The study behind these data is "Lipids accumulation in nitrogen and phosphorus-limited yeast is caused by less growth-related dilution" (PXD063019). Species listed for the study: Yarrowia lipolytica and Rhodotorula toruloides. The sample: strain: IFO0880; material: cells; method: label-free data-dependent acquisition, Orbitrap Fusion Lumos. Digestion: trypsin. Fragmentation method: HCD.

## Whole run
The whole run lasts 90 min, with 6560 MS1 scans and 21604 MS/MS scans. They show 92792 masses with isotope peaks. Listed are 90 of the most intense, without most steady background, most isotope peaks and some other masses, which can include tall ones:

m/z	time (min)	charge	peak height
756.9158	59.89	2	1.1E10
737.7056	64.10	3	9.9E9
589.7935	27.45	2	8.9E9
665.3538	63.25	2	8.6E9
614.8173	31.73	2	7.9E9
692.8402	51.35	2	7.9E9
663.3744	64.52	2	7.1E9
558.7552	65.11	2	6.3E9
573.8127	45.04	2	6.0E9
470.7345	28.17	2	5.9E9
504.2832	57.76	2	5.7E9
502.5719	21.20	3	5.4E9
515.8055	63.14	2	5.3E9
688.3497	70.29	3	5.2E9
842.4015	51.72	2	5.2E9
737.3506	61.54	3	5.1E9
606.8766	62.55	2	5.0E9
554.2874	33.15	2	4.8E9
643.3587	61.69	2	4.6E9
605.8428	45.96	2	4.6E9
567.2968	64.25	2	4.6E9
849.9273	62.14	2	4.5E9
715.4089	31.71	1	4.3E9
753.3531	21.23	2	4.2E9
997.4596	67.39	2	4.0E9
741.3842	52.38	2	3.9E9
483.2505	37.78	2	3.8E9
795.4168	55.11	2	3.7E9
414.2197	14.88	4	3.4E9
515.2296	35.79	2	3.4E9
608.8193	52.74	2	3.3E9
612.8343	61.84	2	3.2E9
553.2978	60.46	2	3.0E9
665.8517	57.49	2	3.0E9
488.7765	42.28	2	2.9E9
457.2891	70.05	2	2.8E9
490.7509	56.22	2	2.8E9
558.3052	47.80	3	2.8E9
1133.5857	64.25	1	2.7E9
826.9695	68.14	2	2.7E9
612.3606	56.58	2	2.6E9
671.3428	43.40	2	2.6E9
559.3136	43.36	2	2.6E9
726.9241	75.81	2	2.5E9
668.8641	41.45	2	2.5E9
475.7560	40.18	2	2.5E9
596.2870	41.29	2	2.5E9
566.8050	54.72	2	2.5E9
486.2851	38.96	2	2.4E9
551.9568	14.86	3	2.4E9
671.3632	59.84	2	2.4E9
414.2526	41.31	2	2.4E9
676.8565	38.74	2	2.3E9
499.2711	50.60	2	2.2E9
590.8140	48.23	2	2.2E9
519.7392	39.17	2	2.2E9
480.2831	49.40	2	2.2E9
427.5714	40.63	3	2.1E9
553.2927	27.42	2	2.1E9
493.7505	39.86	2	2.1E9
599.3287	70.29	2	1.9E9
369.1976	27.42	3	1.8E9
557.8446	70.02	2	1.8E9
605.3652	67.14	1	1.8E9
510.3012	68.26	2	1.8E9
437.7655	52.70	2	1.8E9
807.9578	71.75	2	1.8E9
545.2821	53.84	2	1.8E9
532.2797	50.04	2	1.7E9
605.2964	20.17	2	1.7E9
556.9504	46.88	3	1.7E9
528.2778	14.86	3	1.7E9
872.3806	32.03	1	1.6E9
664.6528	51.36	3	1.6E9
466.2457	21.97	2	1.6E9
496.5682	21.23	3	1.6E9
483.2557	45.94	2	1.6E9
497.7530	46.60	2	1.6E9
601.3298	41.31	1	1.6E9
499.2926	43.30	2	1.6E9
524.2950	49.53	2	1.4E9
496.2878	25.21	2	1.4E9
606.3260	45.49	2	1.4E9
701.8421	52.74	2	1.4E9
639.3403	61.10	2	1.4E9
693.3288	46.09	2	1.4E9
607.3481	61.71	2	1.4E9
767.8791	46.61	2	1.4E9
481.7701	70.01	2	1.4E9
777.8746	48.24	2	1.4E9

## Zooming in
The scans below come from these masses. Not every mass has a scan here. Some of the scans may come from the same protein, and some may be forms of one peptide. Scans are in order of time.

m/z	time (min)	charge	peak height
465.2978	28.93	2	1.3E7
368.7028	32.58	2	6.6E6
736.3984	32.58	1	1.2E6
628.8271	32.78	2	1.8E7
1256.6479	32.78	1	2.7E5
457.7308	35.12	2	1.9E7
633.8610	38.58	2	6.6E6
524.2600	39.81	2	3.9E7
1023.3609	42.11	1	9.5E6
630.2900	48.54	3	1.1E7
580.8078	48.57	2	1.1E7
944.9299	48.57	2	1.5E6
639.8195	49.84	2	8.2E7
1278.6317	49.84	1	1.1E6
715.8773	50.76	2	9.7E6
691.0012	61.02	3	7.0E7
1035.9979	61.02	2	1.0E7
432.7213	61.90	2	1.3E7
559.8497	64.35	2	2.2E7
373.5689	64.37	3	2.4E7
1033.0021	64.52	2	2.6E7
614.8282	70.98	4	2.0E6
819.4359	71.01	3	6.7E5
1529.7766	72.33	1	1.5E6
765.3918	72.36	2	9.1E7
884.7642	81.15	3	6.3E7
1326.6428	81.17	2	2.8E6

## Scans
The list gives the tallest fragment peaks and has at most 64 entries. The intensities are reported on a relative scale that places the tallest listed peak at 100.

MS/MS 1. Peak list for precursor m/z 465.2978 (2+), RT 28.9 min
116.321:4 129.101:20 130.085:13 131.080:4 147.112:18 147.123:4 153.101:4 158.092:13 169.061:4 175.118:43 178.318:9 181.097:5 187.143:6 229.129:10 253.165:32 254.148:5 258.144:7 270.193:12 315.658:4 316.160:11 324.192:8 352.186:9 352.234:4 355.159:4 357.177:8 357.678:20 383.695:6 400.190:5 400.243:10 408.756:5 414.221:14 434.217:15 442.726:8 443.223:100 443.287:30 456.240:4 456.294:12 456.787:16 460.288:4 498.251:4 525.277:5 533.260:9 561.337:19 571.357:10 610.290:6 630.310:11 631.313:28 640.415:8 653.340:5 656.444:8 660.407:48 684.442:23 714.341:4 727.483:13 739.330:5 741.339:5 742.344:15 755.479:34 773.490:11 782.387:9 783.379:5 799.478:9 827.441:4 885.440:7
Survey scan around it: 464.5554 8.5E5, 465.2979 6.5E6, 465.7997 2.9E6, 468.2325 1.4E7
Fragment annotation: 175.118 [y1 +R] | 460.288 [y4 +TIA] | 561.337 [y5 +T] | 660.407 [y6 +V] | 408.756 [y7(2+) +R] | 270.193 [b2 +LR] | 571.357 [b5 +VTT] | 684.442 [b6 +I] | 755.479 [b7 +A] | 158.092 [y1-NH3] | 229.129 [y2-NH3] | 799.478 [y7-NH3] | 400.243 [y7-NH3(2+)] | 253.165 [b2-NH3] | 352.234 [b3-NH3] | 656.444 [a6] | 727.483 [a7] | 456.294 [parent-H2O(2+)] | 456.787 [parent-NH3(2+)]
First choice: LRVTTIAR - 0.99

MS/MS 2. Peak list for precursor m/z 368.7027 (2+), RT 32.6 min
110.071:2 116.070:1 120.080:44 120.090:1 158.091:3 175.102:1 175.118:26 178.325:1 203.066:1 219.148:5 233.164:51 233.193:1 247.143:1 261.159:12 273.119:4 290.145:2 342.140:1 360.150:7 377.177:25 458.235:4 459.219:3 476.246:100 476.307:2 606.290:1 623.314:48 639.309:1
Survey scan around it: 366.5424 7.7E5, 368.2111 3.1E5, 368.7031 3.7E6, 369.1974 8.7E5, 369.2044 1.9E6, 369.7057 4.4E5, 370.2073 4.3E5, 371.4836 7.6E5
Fragment annotation: 623.314 [y6] | 261.159 [b2 +LF] | 476.246 [b5 +GGT] | 459.219 [y5-NH3] | 606.290 [y6-NH3] | 458.235 [b5-H2O] | 233.164 [a2] | 273.119 [int GTN] | 120.080 [immonium F]
First choice: LFGGTNK - 0.90

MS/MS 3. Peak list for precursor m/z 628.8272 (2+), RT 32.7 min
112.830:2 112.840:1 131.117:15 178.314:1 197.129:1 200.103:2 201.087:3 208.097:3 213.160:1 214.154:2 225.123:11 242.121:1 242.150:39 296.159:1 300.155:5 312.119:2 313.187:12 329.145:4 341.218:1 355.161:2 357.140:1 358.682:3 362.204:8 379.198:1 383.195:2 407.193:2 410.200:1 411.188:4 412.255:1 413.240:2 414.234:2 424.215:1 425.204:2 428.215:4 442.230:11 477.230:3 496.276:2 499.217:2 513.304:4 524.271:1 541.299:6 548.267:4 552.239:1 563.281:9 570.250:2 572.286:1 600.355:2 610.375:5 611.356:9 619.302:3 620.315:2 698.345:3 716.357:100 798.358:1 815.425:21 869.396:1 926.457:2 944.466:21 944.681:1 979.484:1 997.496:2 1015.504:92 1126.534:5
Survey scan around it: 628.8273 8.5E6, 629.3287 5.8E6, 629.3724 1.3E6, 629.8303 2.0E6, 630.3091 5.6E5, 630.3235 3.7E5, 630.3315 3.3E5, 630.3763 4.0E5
Fragment annotation: 362.204 [y4] | 477.230 [y5 +D] | 548.267 [y6 +A] | 619.302 [y7 +A] | 716.357 [y8 +P] | 358.682 [y8(2+)] | 815.425 [y9 +V] | 944.466 [y10 +E] | 1015.504 [y11 +A] | 572.286 [y12(2+) +Q] | 242.150 [b2 +LQ] | 313.187 [b3 +A] | 442.230 [b4 +E] | 541.299 [b5 +V] | 698.345 [y8-H2O] | 926.457 [y10-H2O] | 997.496 [y11-H2O] | 1126.534 [y12-NH3] | 563.281 [y12-H2O(2+)] | 225.123 [b2-NH3] | 296.159 [b3-NH3] | 424.215 [b4-H2O] | 425.204 [b4-NH3] | 524.271 [b5-NH3] | 214.154 [a2] | 414.234 [a4] | 513.304 [a5] | 620.315 [parent-NH3(2+)] | 197.129 [int VP] | 200.103 [int QA] | 201.087 [int AE] | 300.155 [int AEV] | 329.145 [int QAE] | 355.161 [int PAAD] | 428.215 [int QAEV] | 499.217 [int PAADGS]
First choice: LQAEVPAADGSAK - 0.99

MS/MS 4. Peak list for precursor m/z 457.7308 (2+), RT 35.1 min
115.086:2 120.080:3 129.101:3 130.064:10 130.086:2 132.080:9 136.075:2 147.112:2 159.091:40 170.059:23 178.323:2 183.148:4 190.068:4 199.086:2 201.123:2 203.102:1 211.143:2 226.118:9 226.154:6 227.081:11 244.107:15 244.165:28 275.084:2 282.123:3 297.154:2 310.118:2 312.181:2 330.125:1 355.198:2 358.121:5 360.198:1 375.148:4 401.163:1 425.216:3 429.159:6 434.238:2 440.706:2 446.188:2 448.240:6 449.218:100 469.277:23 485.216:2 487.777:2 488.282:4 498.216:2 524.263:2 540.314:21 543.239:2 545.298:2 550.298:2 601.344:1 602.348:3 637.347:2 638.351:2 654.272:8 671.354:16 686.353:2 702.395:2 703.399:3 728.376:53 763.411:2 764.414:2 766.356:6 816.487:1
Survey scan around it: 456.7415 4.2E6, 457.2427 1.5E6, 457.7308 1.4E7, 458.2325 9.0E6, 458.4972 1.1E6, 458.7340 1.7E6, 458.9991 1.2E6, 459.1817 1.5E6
Fragment annotation: 147.112 [y1 +K] | 244.165 [y2 +P] | 469.277 [y4 +PQ] | 540.314 [y5 +A] | 671.354 [y6 +M] | 728.376 [y7 +G] | 244.107 [b2 +WG] | 375.148 [b3 +M] | 446.188 [b4 +A] | 543.239 [b5 +P] | 129.101 [y1-H2O] | 130.086 [y1-NH3] | 226.154 [y2-H2O] | 355.198 [y3-NH3] | 654.272 [b6-NH3] | 449.218 [parent-NH3(2+)] | 226.118 [int PQ] | 297.154 [int APQ] | 159.091 [immonium W]
First choice: WGMAPQPK - 0.99

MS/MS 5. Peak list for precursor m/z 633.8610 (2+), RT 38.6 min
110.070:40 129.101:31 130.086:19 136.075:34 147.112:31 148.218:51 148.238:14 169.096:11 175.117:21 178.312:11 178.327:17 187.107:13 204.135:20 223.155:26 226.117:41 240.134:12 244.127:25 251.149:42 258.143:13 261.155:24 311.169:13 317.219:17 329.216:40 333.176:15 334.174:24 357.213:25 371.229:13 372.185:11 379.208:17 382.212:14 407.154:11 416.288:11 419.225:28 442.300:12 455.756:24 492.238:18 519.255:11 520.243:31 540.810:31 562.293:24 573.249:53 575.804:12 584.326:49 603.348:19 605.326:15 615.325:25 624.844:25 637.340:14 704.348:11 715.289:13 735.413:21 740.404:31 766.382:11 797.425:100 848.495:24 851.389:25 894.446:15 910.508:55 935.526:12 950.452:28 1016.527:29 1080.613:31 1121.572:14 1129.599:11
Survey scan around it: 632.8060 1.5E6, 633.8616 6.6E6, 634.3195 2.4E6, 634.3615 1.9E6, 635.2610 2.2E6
Fragment annotation: 147.112 [y1 +K] | 261.155 [y2 +N] | 419.225 [y4 +SA] | 603.348 [y6 +AI] | 740.404 [y7 +H] | 797.425 [y8 +G] | 910.508 [y9 +I] | 455.756 [y9(2+)] | 1080.613 [y11 +GL] | 540.810 [y11(2+)] | 584.326 [y12(2+) +S] | 187.107 [b2 +VS] | 244.127 [b3 +G] | 357.213 [b4 +L] | 735.413 [b8] | 848.495 [b9 +I] | 935.526 [b10 +S] | 129.101 [y1-H2O] | 130.086 [y1-NH3] | 169.096 [b2-H2O] | 226.117 [b3-H2O] | 329.216 [a4] | 240.134 [int SGL-H2O] | 258.143 [int SGL] | 371.229 [int SGLI] | 379.208 [int IGHA] | 110.070 [immonium H]
First choice: VSGLIGHAISANK - 0.99

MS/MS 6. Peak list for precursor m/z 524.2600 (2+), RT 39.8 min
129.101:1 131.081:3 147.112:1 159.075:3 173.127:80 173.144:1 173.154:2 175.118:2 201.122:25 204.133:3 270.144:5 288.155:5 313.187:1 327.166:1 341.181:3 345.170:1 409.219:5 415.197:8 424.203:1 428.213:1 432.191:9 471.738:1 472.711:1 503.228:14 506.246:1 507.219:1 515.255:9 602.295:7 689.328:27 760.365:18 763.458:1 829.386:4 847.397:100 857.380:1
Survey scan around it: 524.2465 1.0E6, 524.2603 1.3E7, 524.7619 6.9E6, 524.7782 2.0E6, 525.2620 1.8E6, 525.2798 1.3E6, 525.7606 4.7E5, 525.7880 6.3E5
Fragment annotation: 147.112 [y1 +K] | 204.133 [y2 +G] | 432.191 [y3 +C[Nethylmaleimide]] | 503.228 [y4 +A] | 602.295 [y5 +V] | 689.328 [y6 +S] | 345.170 [y6(2+)] | 760.365 [y7 +A] | 847.397 [y8 +S] | 424.203 [y8(2+)] | 201.122 [b2 +SL] | 288.155 [b3 +S] | 129.101 [y1-H2O] | 829.386 [y8-H2O] | 415.197 [y8-H2O(2+)] | 471.738 [y9-H2O(2+)] | 270.144 [b3-H2O] | 341.181 [b4-H2O] | 428.213 [b5-H2O] | 173.127 [a2] | 515.255 [parent-H2O(2+)] | 131.081 [int SA-CO] | 159.075 [int SA]
First choice: SLSASVAC[Nethylmaleimide]GK - 0.99

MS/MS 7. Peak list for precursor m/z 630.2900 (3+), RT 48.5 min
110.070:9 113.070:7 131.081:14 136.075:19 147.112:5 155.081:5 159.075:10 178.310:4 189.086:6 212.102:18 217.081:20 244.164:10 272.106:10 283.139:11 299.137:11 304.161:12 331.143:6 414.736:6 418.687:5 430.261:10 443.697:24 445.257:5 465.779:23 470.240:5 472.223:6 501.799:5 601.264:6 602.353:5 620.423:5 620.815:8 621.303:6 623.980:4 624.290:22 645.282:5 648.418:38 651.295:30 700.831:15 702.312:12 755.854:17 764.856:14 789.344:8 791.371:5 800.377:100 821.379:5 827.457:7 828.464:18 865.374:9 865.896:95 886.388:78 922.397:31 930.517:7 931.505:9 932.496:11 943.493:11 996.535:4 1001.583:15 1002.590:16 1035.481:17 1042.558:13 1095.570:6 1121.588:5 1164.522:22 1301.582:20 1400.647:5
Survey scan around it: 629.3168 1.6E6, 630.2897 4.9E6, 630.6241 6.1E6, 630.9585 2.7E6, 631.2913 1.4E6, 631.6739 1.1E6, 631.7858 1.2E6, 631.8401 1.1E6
Fragment annotation: 147.112 [y1 +K] | 244.164 [y2 +P] | 472.223 [y3 +C[Nethylmaleimide]] | 601.264 [y4 +E] | 702.312 [y5 +T] | 865.374 [y6 +Y] | 922.397 [y7 +G] | 1035.481 [y8 +L] | 1164.522 [y9 +E] | 1301.582 [y10 +H] | 651.295 [y10(2+)] | 1400.647 [y11 +V] | 700.831 [y11(2+)] | 764.856 [y12(2+) +Q] | 800.377 [y13(2+) +A] | 865.896 [y14(2+) +M] | 159.075 [b2 +GT] | 755.854 [y12-H2O(2+)] | 791.371 [y13-H2O(2+)] | 272.106 [b3-H2O] | 418.687 [b8-H2O(2+)] | 131.081 [a2] | 624.290 [parent-H2O(3+)] | 331.143 [int MAQ] | 110.070 [immonium H] | 136.075 [immonium Y]
First choice: GTMAQVHELGYTEC[Nethylmaleimide]PK - 0.99

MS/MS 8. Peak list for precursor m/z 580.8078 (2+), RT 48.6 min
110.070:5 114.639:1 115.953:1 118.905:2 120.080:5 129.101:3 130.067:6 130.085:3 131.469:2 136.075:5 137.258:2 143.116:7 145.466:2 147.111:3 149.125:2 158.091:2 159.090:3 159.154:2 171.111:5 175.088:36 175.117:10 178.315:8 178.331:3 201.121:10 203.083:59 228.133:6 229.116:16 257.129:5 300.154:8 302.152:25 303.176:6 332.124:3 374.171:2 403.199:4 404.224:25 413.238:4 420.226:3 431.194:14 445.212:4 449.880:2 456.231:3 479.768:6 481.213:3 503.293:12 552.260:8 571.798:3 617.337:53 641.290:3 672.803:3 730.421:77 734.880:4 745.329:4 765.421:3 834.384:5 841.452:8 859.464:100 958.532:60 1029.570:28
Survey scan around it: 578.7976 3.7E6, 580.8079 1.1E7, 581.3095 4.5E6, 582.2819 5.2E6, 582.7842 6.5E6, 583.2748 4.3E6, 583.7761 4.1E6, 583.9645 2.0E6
Fragment annotation: 175.117 [y1 +R] | 303.176 [y2 +Q] | 404.224 [y3 +T] | 503.293 [y4 +V] | 617.337 [y5 +N] | 730.421 [y6 +L] | 859.464 [y7 +E] | 958.532 [y8 +V] | 479.768 [y8(2+)] | 1029.570 [y9 +A] | 203.083 [b2 +MA] | 302.152 [b3 +V] | 431.194 [b4 +E] | 158.091 [y1-NH3] | 841.452 [y7-H2O] | 641.290 [b6-NH3] | 175.088 [a2] | 403.199 [a4] | 571.798 [parent-H2O(2+)] | 143.116 [int AV-CO] | 171.111 [int AV] | 201.121 [int VT] | 228.133 [int LN] | 229.116 [int VE] | 300.154 [int AVE] | 413.238 [int AVEL]
First choice: MAVELNVTQR - 0.99

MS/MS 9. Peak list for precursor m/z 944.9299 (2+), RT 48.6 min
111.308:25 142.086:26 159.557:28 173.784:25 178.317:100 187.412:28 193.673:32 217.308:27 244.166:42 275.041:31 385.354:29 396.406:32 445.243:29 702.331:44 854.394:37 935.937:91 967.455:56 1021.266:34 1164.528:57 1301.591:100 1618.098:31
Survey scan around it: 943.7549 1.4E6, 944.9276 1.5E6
Same neutral mass as scan 7, at another charge and at about the same time. Recurring here: scan 7's y2, y9 and y10.
Fragment annotation: 244.166 [y2 +PK] | 1164.528 [y9] | 1301.591 [y10 +H] | 854.394 [b8] | 967.455 [b9 +L] | 935.937 [parent-H2O(2+)]
First choice: GTMAQVHELGYTEC[Nethylmaleimide]PK - 0.90

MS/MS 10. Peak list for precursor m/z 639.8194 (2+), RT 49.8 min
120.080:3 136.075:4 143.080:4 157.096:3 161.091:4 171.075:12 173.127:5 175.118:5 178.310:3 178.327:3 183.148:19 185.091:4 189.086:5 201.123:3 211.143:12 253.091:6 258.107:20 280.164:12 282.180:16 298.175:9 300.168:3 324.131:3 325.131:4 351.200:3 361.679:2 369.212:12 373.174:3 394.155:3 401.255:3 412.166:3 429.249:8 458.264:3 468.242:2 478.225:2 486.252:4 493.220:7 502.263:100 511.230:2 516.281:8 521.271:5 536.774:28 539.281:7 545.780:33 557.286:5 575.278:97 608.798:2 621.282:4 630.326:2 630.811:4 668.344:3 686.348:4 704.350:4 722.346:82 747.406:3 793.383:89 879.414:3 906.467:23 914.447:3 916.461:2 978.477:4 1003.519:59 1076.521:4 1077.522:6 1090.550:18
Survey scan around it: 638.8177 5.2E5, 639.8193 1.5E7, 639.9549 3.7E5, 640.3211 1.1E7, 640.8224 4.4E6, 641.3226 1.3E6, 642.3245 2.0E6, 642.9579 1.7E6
Fragment annotation: 175.118 [y1 +R] | 478.225 [y4 +SSE] | 575.278 [y5 +P] | 722.346 [y6 +F] | 361.679 [y6(2+)] | 793.383 [y7 +A] | 906.467 [y8 +L] | 1003.519 [y9 +P] | 502.263 [y9(2+)] | 1090.550 [y10 +S] | 545.780 [y10(2+)] | 189.086 [b2 +ST] | 373.174 [b4 +SP] | 486.252 [b5 +L] | 536.774 [y10-H2O(2+)] | 171.075 [b2-H2O] | 258.107 [b3-H2O] | 468.242 [b5-H2O] | 539.281 [b6-H2O] | 686.348 [b7-H2O] | 161.091 [a2] | 458.264 [a5] | 630.811 [parent-H2O(2+)] | 157.096 [int SP-CO] | 183.148 [int PL-CO] | 185.091 [int SP] | 211.143 [int PL] | 280.164 [int SPL-H2O] | 282.180 [int PLA] | 298.175 [int SPL] | 369.212 [int SPLA] | 429.249 [int PLAF] | 120.080 [immonium F]
First choice: STSPLAFPSSER - 0.99

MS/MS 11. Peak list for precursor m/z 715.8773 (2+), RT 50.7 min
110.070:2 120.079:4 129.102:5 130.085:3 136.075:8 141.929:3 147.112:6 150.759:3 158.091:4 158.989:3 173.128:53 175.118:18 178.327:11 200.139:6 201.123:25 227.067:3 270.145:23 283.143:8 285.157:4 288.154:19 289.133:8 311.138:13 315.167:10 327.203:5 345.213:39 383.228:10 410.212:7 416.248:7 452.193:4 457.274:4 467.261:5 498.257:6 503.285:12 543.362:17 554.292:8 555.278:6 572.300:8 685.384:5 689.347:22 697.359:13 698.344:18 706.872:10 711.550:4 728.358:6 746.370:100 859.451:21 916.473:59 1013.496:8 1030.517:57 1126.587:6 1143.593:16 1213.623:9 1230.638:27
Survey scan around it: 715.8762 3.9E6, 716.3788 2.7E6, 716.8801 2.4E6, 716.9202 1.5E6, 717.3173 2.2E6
Fragment annotation: 147.112 [y1 +K] | 345.213 [y3 +PT] | 416.248 [y4 +A] | 503.285 [y5 +S] | 689.347 [y7 +GE] | 746.370 [y8 +G] | 859.451 [y9 +I] | 916.473 [y10 +G] | 1030.517 [y11 +N] | 1143.593 [y12 +L] | 1230.638 [y13 +S] | 201.123 [b2 +SL] | 288.154 [b3 +S] | 572.300 [b6 +LNG] | 685.384 [b7 +I] | 129.102 [y1-H2O] | 130.085 [y1-NH3] | 327.203 [y3-H2O] | 728.358 [y8-H2O] | 1013.496 [y11-NH3] | 1126.587 [y12-NH3] | 1213.623 [y13-NH3] | 270.145 [b3-H2O] | 383.228 [b4-H2O] | 498.257 [b5-NH3] | 554.292 [b6-H2O] | 555.278 [b6-NH3] | 173.128 [a2] | 706.872 [parent-H2O(2+)] | 285.157 [int LNG] | 315.167 [int SLN]
First choice: SLSLNGIGGESAPTK - 0.99

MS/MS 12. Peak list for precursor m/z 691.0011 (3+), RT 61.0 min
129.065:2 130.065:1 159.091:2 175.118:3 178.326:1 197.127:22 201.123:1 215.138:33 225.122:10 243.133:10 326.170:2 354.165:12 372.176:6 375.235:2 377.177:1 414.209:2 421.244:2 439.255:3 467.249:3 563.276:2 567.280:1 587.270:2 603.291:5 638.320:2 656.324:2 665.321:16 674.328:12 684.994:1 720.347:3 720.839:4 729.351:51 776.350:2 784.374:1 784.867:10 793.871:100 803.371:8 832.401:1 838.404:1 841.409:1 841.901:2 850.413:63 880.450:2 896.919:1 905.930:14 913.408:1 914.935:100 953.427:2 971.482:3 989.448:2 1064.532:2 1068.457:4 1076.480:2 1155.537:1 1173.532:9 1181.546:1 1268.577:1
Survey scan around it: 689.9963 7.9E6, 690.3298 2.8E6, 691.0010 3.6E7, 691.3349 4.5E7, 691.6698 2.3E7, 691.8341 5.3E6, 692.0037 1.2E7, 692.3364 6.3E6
Fragment annotation: 175.118 [y1 +R] | 375.235 [y3 +TV] | 603.291 [y4 +C[Nethylmaleimide]] | 674.328 [y5 +A] | 803.371 [y6 +E] | 989.448 [y7 +W] | 1076.480 [y8 +S] | 1173.532 [y9 +P] | 587.270 [y9(2+)] | 665.321 [y10(2+) +R] | 729.351 [y11(2+) +Q] | 793.871 [y12(2+) +E] | 850.413 [y13(2+) +I] | 567.280 [y13(3+)] | 914.935 [y14(2+) +E] | 971.482 [y15(2+) +I] | 243.133 [b2 +EI] | 372.176 [b3 +E] | 656.324 [y5-H2O] | 720.347 [y11-H2O(2+)] | 720.839 [y11-NH3(2+)] | 784.867 [y12-H2O(2+)] | 841.409 [y13-H2O(2+)] | 841.901 [y13-NH3(2+)] | 905.930 [y14-H2O(2+)] | 225.122 [b2-H2O] | 354.165 [b3-H2O] | 467.249 [b4-H2O] | 880.450 [b7-H2O] | 1064.532 [b9-H2O] | 215.138 [a2] | 684.994 [parent-H2O(3+)] | 201.123 [int TV] | 414.209 [int EQR] | 159.091 [immonium W]
First choice: EIEIEQRPSWEAC[Nethylmaleimide]TVR - 0.99

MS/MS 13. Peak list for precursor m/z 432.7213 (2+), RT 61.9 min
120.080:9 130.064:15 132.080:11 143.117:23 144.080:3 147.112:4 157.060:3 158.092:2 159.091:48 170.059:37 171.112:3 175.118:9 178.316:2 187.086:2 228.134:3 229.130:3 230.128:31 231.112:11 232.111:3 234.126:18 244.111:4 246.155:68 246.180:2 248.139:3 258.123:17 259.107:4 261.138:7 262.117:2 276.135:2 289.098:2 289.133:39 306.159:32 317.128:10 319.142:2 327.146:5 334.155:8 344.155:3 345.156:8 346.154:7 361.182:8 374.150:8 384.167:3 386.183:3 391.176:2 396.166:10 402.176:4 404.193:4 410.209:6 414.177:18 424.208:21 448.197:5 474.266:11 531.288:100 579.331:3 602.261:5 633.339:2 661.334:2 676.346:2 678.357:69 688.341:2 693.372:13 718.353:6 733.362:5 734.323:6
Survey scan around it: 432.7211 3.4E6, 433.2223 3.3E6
Fragment annotation: 175.118 [y1 +R] | 246.155 [y2 +A] | 361.182 [y3 +D] | 474.266 [y4 +L] | 531.288 [y5 +G] | 678.357 [y6 +F] | 334.155 [b2 +WF] | 391.176 [b3 +G] | 158.092 [y1-NH3] | 229.130 [y2-NH3] | 344.155 [y3-NH3] | 661.334 [y6-NH3] | 306.159 [a2] | 424.208 [parent-NH3(2+)] | 143.117 [int GL-CO] | 171.112 [int GL] | 120.080 [immonium F] | 159.091 [immonium W]
First choice: WFGLDAR - 0.99

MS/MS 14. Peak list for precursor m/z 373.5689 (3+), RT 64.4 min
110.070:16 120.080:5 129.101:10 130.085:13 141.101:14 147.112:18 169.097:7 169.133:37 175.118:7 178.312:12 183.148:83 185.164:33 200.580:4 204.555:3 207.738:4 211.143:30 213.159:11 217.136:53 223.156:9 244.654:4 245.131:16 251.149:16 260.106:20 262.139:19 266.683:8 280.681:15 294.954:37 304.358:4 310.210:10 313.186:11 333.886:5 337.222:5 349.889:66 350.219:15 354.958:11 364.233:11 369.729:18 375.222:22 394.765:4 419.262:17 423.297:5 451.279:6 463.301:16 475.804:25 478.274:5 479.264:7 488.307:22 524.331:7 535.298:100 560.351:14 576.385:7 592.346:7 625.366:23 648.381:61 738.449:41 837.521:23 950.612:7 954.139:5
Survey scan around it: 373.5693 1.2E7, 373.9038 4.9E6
Fragment annotation: 147.112 [y1 +K] | 262.139 [y2 +D] | 375.222 [y3 +L] | 488.307 [y4 +I] | 244.654 [y4(2+)] | 625.366 [y5 +H] | 313.186 [y5(2+)] | 738.449 [y6 +L] | 369.729 [y6(2+)] | 837.521 [y7 +V] | 419.262 [y7(2+)] | 475.804 [y8(2+) +L] | 524.331 [y9(2+) +P] | 349.889 [y9(3+)] | 169.097 [b2 +AP] | 129.101 [y1-H2O] | 130.085 [y1-NH3] | 141.101 [a2] | 310.210 [int PLV] | 350.219 [int VLH] | 364.233 [int LHI] | 423.297 [int PLVL] | 463.301 [int LVLH] | 479.264 [int HILD] | 560.351 [int PLVLH] | 110.070 [immonium H]
First choice: APLVLHILDK - 0.99

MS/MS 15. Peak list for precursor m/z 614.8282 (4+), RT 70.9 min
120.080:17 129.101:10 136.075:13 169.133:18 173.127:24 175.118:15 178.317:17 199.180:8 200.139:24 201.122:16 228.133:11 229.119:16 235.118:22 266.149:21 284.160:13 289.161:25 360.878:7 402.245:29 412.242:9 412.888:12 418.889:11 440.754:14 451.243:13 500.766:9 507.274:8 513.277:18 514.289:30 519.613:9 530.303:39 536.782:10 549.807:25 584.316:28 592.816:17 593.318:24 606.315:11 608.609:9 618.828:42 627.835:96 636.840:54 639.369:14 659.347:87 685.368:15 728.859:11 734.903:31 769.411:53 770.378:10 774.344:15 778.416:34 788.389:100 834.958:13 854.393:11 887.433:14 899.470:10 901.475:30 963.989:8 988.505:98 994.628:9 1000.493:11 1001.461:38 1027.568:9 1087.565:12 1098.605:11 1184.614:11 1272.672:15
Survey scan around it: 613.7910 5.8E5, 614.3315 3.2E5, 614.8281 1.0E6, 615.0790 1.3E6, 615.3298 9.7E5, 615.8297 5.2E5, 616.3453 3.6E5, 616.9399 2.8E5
Fragment annotation: 175.118 [y1 +R] | 289.161 [y2 +N] | 402.245 [y3 +I] | 530.303 [y4 +Q] | 659.347 [y5 +E] | 788.389 [y6 +E] | 901.475 [y7 +L] | 451.243 [y7(2+)] | 988.505 [y8 +S] | 1087.565 [y9 +V] | 1184.614 [y10 +P] | 592.816 [y10(2+)] | 639.369 [b5] | 412.242 [b7(2+) +AL] | 440.754 [b8(2+) +G] | 1027.568 [b9 +F] | 514.289 [b9(2+)] | 1098.605 [b10 +A] | 549.807 [b10(2+)] | 593.318 [b11(2+) +S] | 1272.672 [b12 +S] | 636.840 [b12(2+)] | 685.368 [b13(2+) +P] | 734.903 [b14(2+) +V] | 778.416 [b15(2+) +S] | 834.958 [b16(2+) +L] | 899.470 [b17(2+) +E] | 963.989 [b18(2+) +E] | 513.277 [y4-NH3] | 770.378 [y6-H2O] | 584.316 [b11-H2O(2+)] | 627.835 [b12-H2O(2+)] | 769.411 [b15-H2O(2+)] | 173.127 [int SL-CO] | 200.139 [int IN-CO] | 201.122 [int SL] | 228.133 [int IN] | 235.118 [int PH] | 266.149 [int SPV-H2O] | 284.160 [int SPV] | 120.080 [immonium F] | 136.075 [immonium Y]
First choice: KYPHIALGFASSPVSLEEQINR - 0.99

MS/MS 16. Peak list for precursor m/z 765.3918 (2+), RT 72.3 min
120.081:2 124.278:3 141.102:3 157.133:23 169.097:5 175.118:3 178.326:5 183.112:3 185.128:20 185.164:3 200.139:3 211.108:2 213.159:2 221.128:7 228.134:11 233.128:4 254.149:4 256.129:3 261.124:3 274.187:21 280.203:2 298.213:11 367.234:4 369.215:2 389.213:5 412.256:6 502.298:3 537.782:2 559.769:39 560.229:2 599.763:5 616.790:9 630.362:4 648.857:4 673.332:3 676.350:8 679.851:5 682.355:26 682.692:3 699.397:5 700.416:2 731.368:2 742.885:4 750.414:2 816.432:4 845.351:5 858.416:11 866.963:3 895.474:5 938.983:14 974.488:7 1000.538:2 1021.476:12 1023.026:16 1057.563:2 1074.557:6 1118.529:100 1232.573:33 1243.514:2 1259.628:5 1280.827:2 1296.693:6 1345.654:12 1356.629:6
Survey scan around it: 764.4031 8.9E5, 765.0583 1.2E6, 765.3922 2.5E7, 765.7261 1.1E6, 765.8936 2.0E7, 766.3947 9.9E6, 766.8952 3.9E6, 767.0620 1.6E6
Fragment annotation: 175.118 [y1 +R] | 274.187 [y2 +V] | 389.213 [y3 +D] | 502.298 [y4 +I] | 630.362 [y5 +Q] | 858.416 [y6 +C[Nethylmaleimide]] | 1021.476 [y7 +Y] | 1118.529 [y8 +P] | 559.769 [y8(2+)] | 1232.573 [y9 +N] | 616.790 [y9(2+)] | 1345.654 [y10 +L] | 673.332 [y10(2+)] | 185.128 [b2 +AI] | 298.213 [b3 +L] | 412.256 [b4 +N] | 280.203 [b3-H2O] | 157.133 [a2] | 200.139 [int LN-CO] | 228.134 [int LN] | 233.128 [int PY-CO] | 261.124 [int PY] | 845.351 [int PYC[Nethylmaleimide]QID]
First choice: AILNPYC[Nethylmaleimide]QIDVR - 0.99

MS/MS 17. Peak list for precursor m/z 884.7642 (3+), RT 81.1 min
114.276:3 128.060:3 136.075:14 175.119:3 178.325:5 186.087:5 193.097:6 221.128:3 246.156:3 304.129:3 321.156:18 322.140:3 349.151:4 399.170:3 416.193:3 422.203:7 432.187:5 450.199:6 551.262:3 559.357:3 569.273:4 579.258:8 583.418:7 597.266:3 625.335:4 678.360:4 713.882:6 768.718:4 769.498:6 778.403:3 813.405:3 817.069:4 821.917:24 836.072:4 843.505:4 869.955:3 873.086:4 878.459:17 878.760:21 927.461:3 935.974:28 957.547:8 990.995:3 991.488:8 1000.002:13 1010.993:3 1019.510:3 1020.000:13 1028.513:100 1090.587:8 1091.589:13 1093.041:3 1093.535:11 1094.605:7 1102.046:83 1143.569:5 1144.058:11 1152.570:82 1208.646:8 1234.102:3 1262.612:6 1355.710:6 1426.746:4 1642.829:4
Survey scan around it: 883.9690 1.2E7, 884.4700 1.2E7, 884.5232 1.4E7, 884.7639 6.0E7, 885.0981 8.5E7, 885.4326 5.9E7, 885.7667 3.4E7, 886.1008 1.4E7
Fragment annotation: 175.119 [y1 +R] | 246.156 [y2 +A] | 559.357 [y5 +TLV] | 843.505 [y8 +NGL] | 957.547 [y9 +N] | 1094.605 [y10 +H] | 1208.646 [y11 +N] | 1355.710 [y12 +F] | 678.360 [y12(2+)] | 1426.746 [y13 +A] | 713.882 [y13(2+)] | 778.403 [y14(2+) +E] | 1642.829 [y15 +S] | 821.917 [y15(2+)] | 878.459 [y16(2+) +I] | 935.974 [y17(2+) +D] | 1000.002 [y18(2+) +Q] | 1028.513 [y19(2+) +G] | 1102.046 [y20(2+) +F] | 1152.570 [y21(2+) +T] | 1234.102 [y22(2+) +Y] | 1262.612 [y23(2+) +G] | 186.087 [b3 +GAG] | 349.151 [b4 +Y] | 450.199 [b5 +T] | 597.266 [b6 +F] | 813.405 [y15-NH3(2+)] | 927.461 [y17-NH3(2+)] | 990.995 [y18-H2O(2+)] | 991.488 [y18-NH3(2+)] | 1019.510 [y19-H2O(2+)] | 1020.000 [y19-NH3(2+)] | 1093.041 [y20-H2O(2+)] | 1093.535 [y20-NH3(2+)] | 1143.569 [y21-H2O(2+)] | 1144.058 [y21-NH3(2+)] | 432.187 [b5-H2O] | 579.258 [b6-H2O] | 321.156 [a4] | 422.203 [a5] | 569.273 [a6] | 878.760 [parent-H2O(3+)] | 304.129 [int GYT-H2O] | 322.140 [int GYT] | 136.075 [immonium Y]
First choice: GAGYTFGQDISEAFNHNNGLTLVAR - 0.99

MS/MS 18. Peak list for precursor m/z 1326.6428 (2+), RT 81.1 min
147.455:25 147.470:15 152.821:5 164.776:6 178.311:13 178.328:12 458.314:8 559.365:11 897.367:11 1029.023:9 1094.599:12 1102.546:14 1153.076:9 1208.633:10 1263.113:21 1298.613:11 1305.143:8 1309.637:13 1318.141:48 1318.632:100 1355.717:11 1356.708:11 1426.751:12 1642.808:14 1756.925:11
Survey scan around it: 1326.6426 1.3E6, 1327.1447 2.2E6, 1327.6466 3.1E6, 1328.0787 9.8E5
Same neutral mass as scan 17, at another charge and at about the same time. Recurring here: scan 17's y5, y10, y11, y12, y13 and y15.
Fragment annotation: 458.314 [y4] | 559.365 [y5 +T] | 1094.599 [y10] | 1208.633 [y11 +N] | 1355.717 [y12 +F] | 1426.751 [y13 +A] | 1642.808 [y15 +SE] | 897.367 [b9] | 1318.141 [parent-NH3(2+)] | 1318.632 [parent-NH3(2+)+i] | 1356.708 [y12+i]
First choice: GAGYTFGQDISEAFNHNNGLTLVAR - 0.90

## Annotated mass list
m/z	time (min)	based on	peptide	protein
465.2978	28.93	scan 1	LRVTTIAR	Protein transport protein SEC23 (A0A0K3C8Z8)
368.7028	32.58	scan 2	LFGGTNK	DNA helicase (A0A0K3C9U6)
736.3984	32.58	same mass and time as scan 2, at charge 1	LFGGTNK	DNA helicase (A0A0K3C9U6)
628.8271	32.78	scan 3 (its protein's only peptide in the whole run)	LQAEVPAADGSAK	Putative tRNA (cytidine(32)/guanosine(34)-2'-O)-methyltransferase (A0A0K3CNC7) (rests on one peptide)
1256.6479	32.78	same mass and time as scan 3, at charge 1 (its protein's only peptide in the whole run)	LQAEVPAADGSAK	Putative tRNA (cytidine(32)/guanosine(34)-2'-O)-methyltransferase (A0A0K3CNC7) (rests on one peptide)
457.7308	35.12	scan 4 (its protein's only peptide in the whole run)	WGMAPQPK	Fcf2 pre-rRNA processing-domain containing protein (A0A2S9ZXI1) (rests on one peptide)
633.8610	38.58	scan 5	VSGLIGHAISANK	Protein transport protein SEC23 (A0A0K3C8Z8)
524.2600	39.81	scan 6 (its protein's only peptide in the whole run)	SLSASVAC[Nethylmaleimide]GK	RHTO0S08e00540g1_1 (A0A061B1K1) (rests on one peptide)
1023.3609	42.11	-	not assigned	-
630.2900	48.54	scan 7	GTMAQVHELGYTEC[Nethylmaleimide]PK	Protein transport protein SEC23 (A0A0K3C8Z8)
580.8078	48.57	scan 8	MAVELNVTQR	Transcription initiation factor TFIID subunit 2 (A0A0K3CME8)
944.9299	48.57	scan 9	GTMAQVHELGYTEC[Nethylmaleimide]PK	Protein transport protein SEC23 (A0A0K3C8Z8)
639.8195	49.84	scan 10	STSPLAFPSSER	DNA helicase (A0A0K3C9U6)
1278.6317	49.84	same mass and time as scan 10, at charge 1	STSPLAFPSSER	DNA helicase (A0A0K3C9U6)
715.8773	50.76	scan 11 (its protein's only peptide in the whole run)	SLSLNGIGGESAPTK	FGENESH: predicted gene_1.123 protein (A0A0K3C6I2) (rests on one peptide)
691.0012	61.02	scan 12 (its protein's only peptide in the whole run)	EIEIEQRPSWEAC[Nethylmaleimide]TVR	Translation initiation factor eIF-2B subunit alpha/beta/delta-like protein (A0A0K3CCG3) (rests on one peptide)
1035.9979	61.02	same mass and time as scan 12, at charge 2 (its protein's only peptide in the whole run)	EIEIEQRPSWEAC[Nethylmaleimide]TVR	Translation initiation factor eIF-2B subunit alpha/beta/delta-like protein (A0A0K3CCG3) (rests on one peptide)
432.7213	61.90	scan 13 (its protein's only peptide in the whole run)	WFGLDAR	BY PROTMAP: gi|342321265|gb|EGU13199.1| Proteophosphoglycan ppg4 [Rhodotorula glutinis ATCC 204091] (A0A0K3CJV9) (rests on one peptide)
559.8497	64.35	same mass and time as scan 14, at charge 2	APLVLHILDK	Transcription initiation factor TFIID subunit 2 (A0A0K3CME8)
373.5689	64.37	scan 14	APLVLHILDK	Transcription initiation factor TFIID subunit 2 (A0A0K3CME8)
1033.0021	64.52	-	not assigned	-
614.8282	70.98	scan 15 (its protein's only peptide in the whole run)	KYPHIALGFASSPVSLEEQINR	RHTO0S09e03026g1_1 (A0A061B4D5) (rests on one peptide)
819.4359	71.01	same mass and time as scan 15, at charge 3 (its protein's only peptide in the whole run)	KYPHIALGFASSPVSLEEQINR	RHTO0S09e03026g1_1 (A0A061B4D5) (rests on one peptide)
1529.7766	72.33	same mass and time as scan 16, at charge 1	AILNPYC[Nethylmaleimide]QIDVR	Protein transport protein SEC23 (A0A0K3C8Z8)
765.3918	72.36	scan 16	AILNPYC[Nethylmaleimide]QIDVR	Protein transport protein SEC23 (A0A0K3C8Z8)
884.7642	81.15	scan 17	GAGYTFGQDISEAFNHNNGLTLVAR	Serine/threonine-protein phosphatase (A0A061AM61)
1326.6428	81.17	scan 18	GAGYTFGQDISEAFNHNNGLTLVAR	Serine/threonine-protein phosphatase (A0A061AM61)

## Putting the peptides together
- Scans 1, 5, 7, 9 and 16: 4 peptides of Protein transport protein SEC23 (FGENESH: predicted gene_2.157, A0A0K3C8Z8). These scans cover residues 68-79, 170-185, 420-432 and 498-505 of its 768 residues.
- Scans 2 and 10: 2 peptides of DNA helicase (FGENESH: predicted gene_4.171, A0A0K3C9U6). These scans cover residues 18-29 and 675-681 of its 1074 residues.
- Scans 8 and 14: 2 peptides of Transcription initiation factor TFIID subunit 2 (FGENESH: predicted gene_8.52, A0A0K3CME8). These scans cover residues 502-511 and 592-601 of its 1904 residues.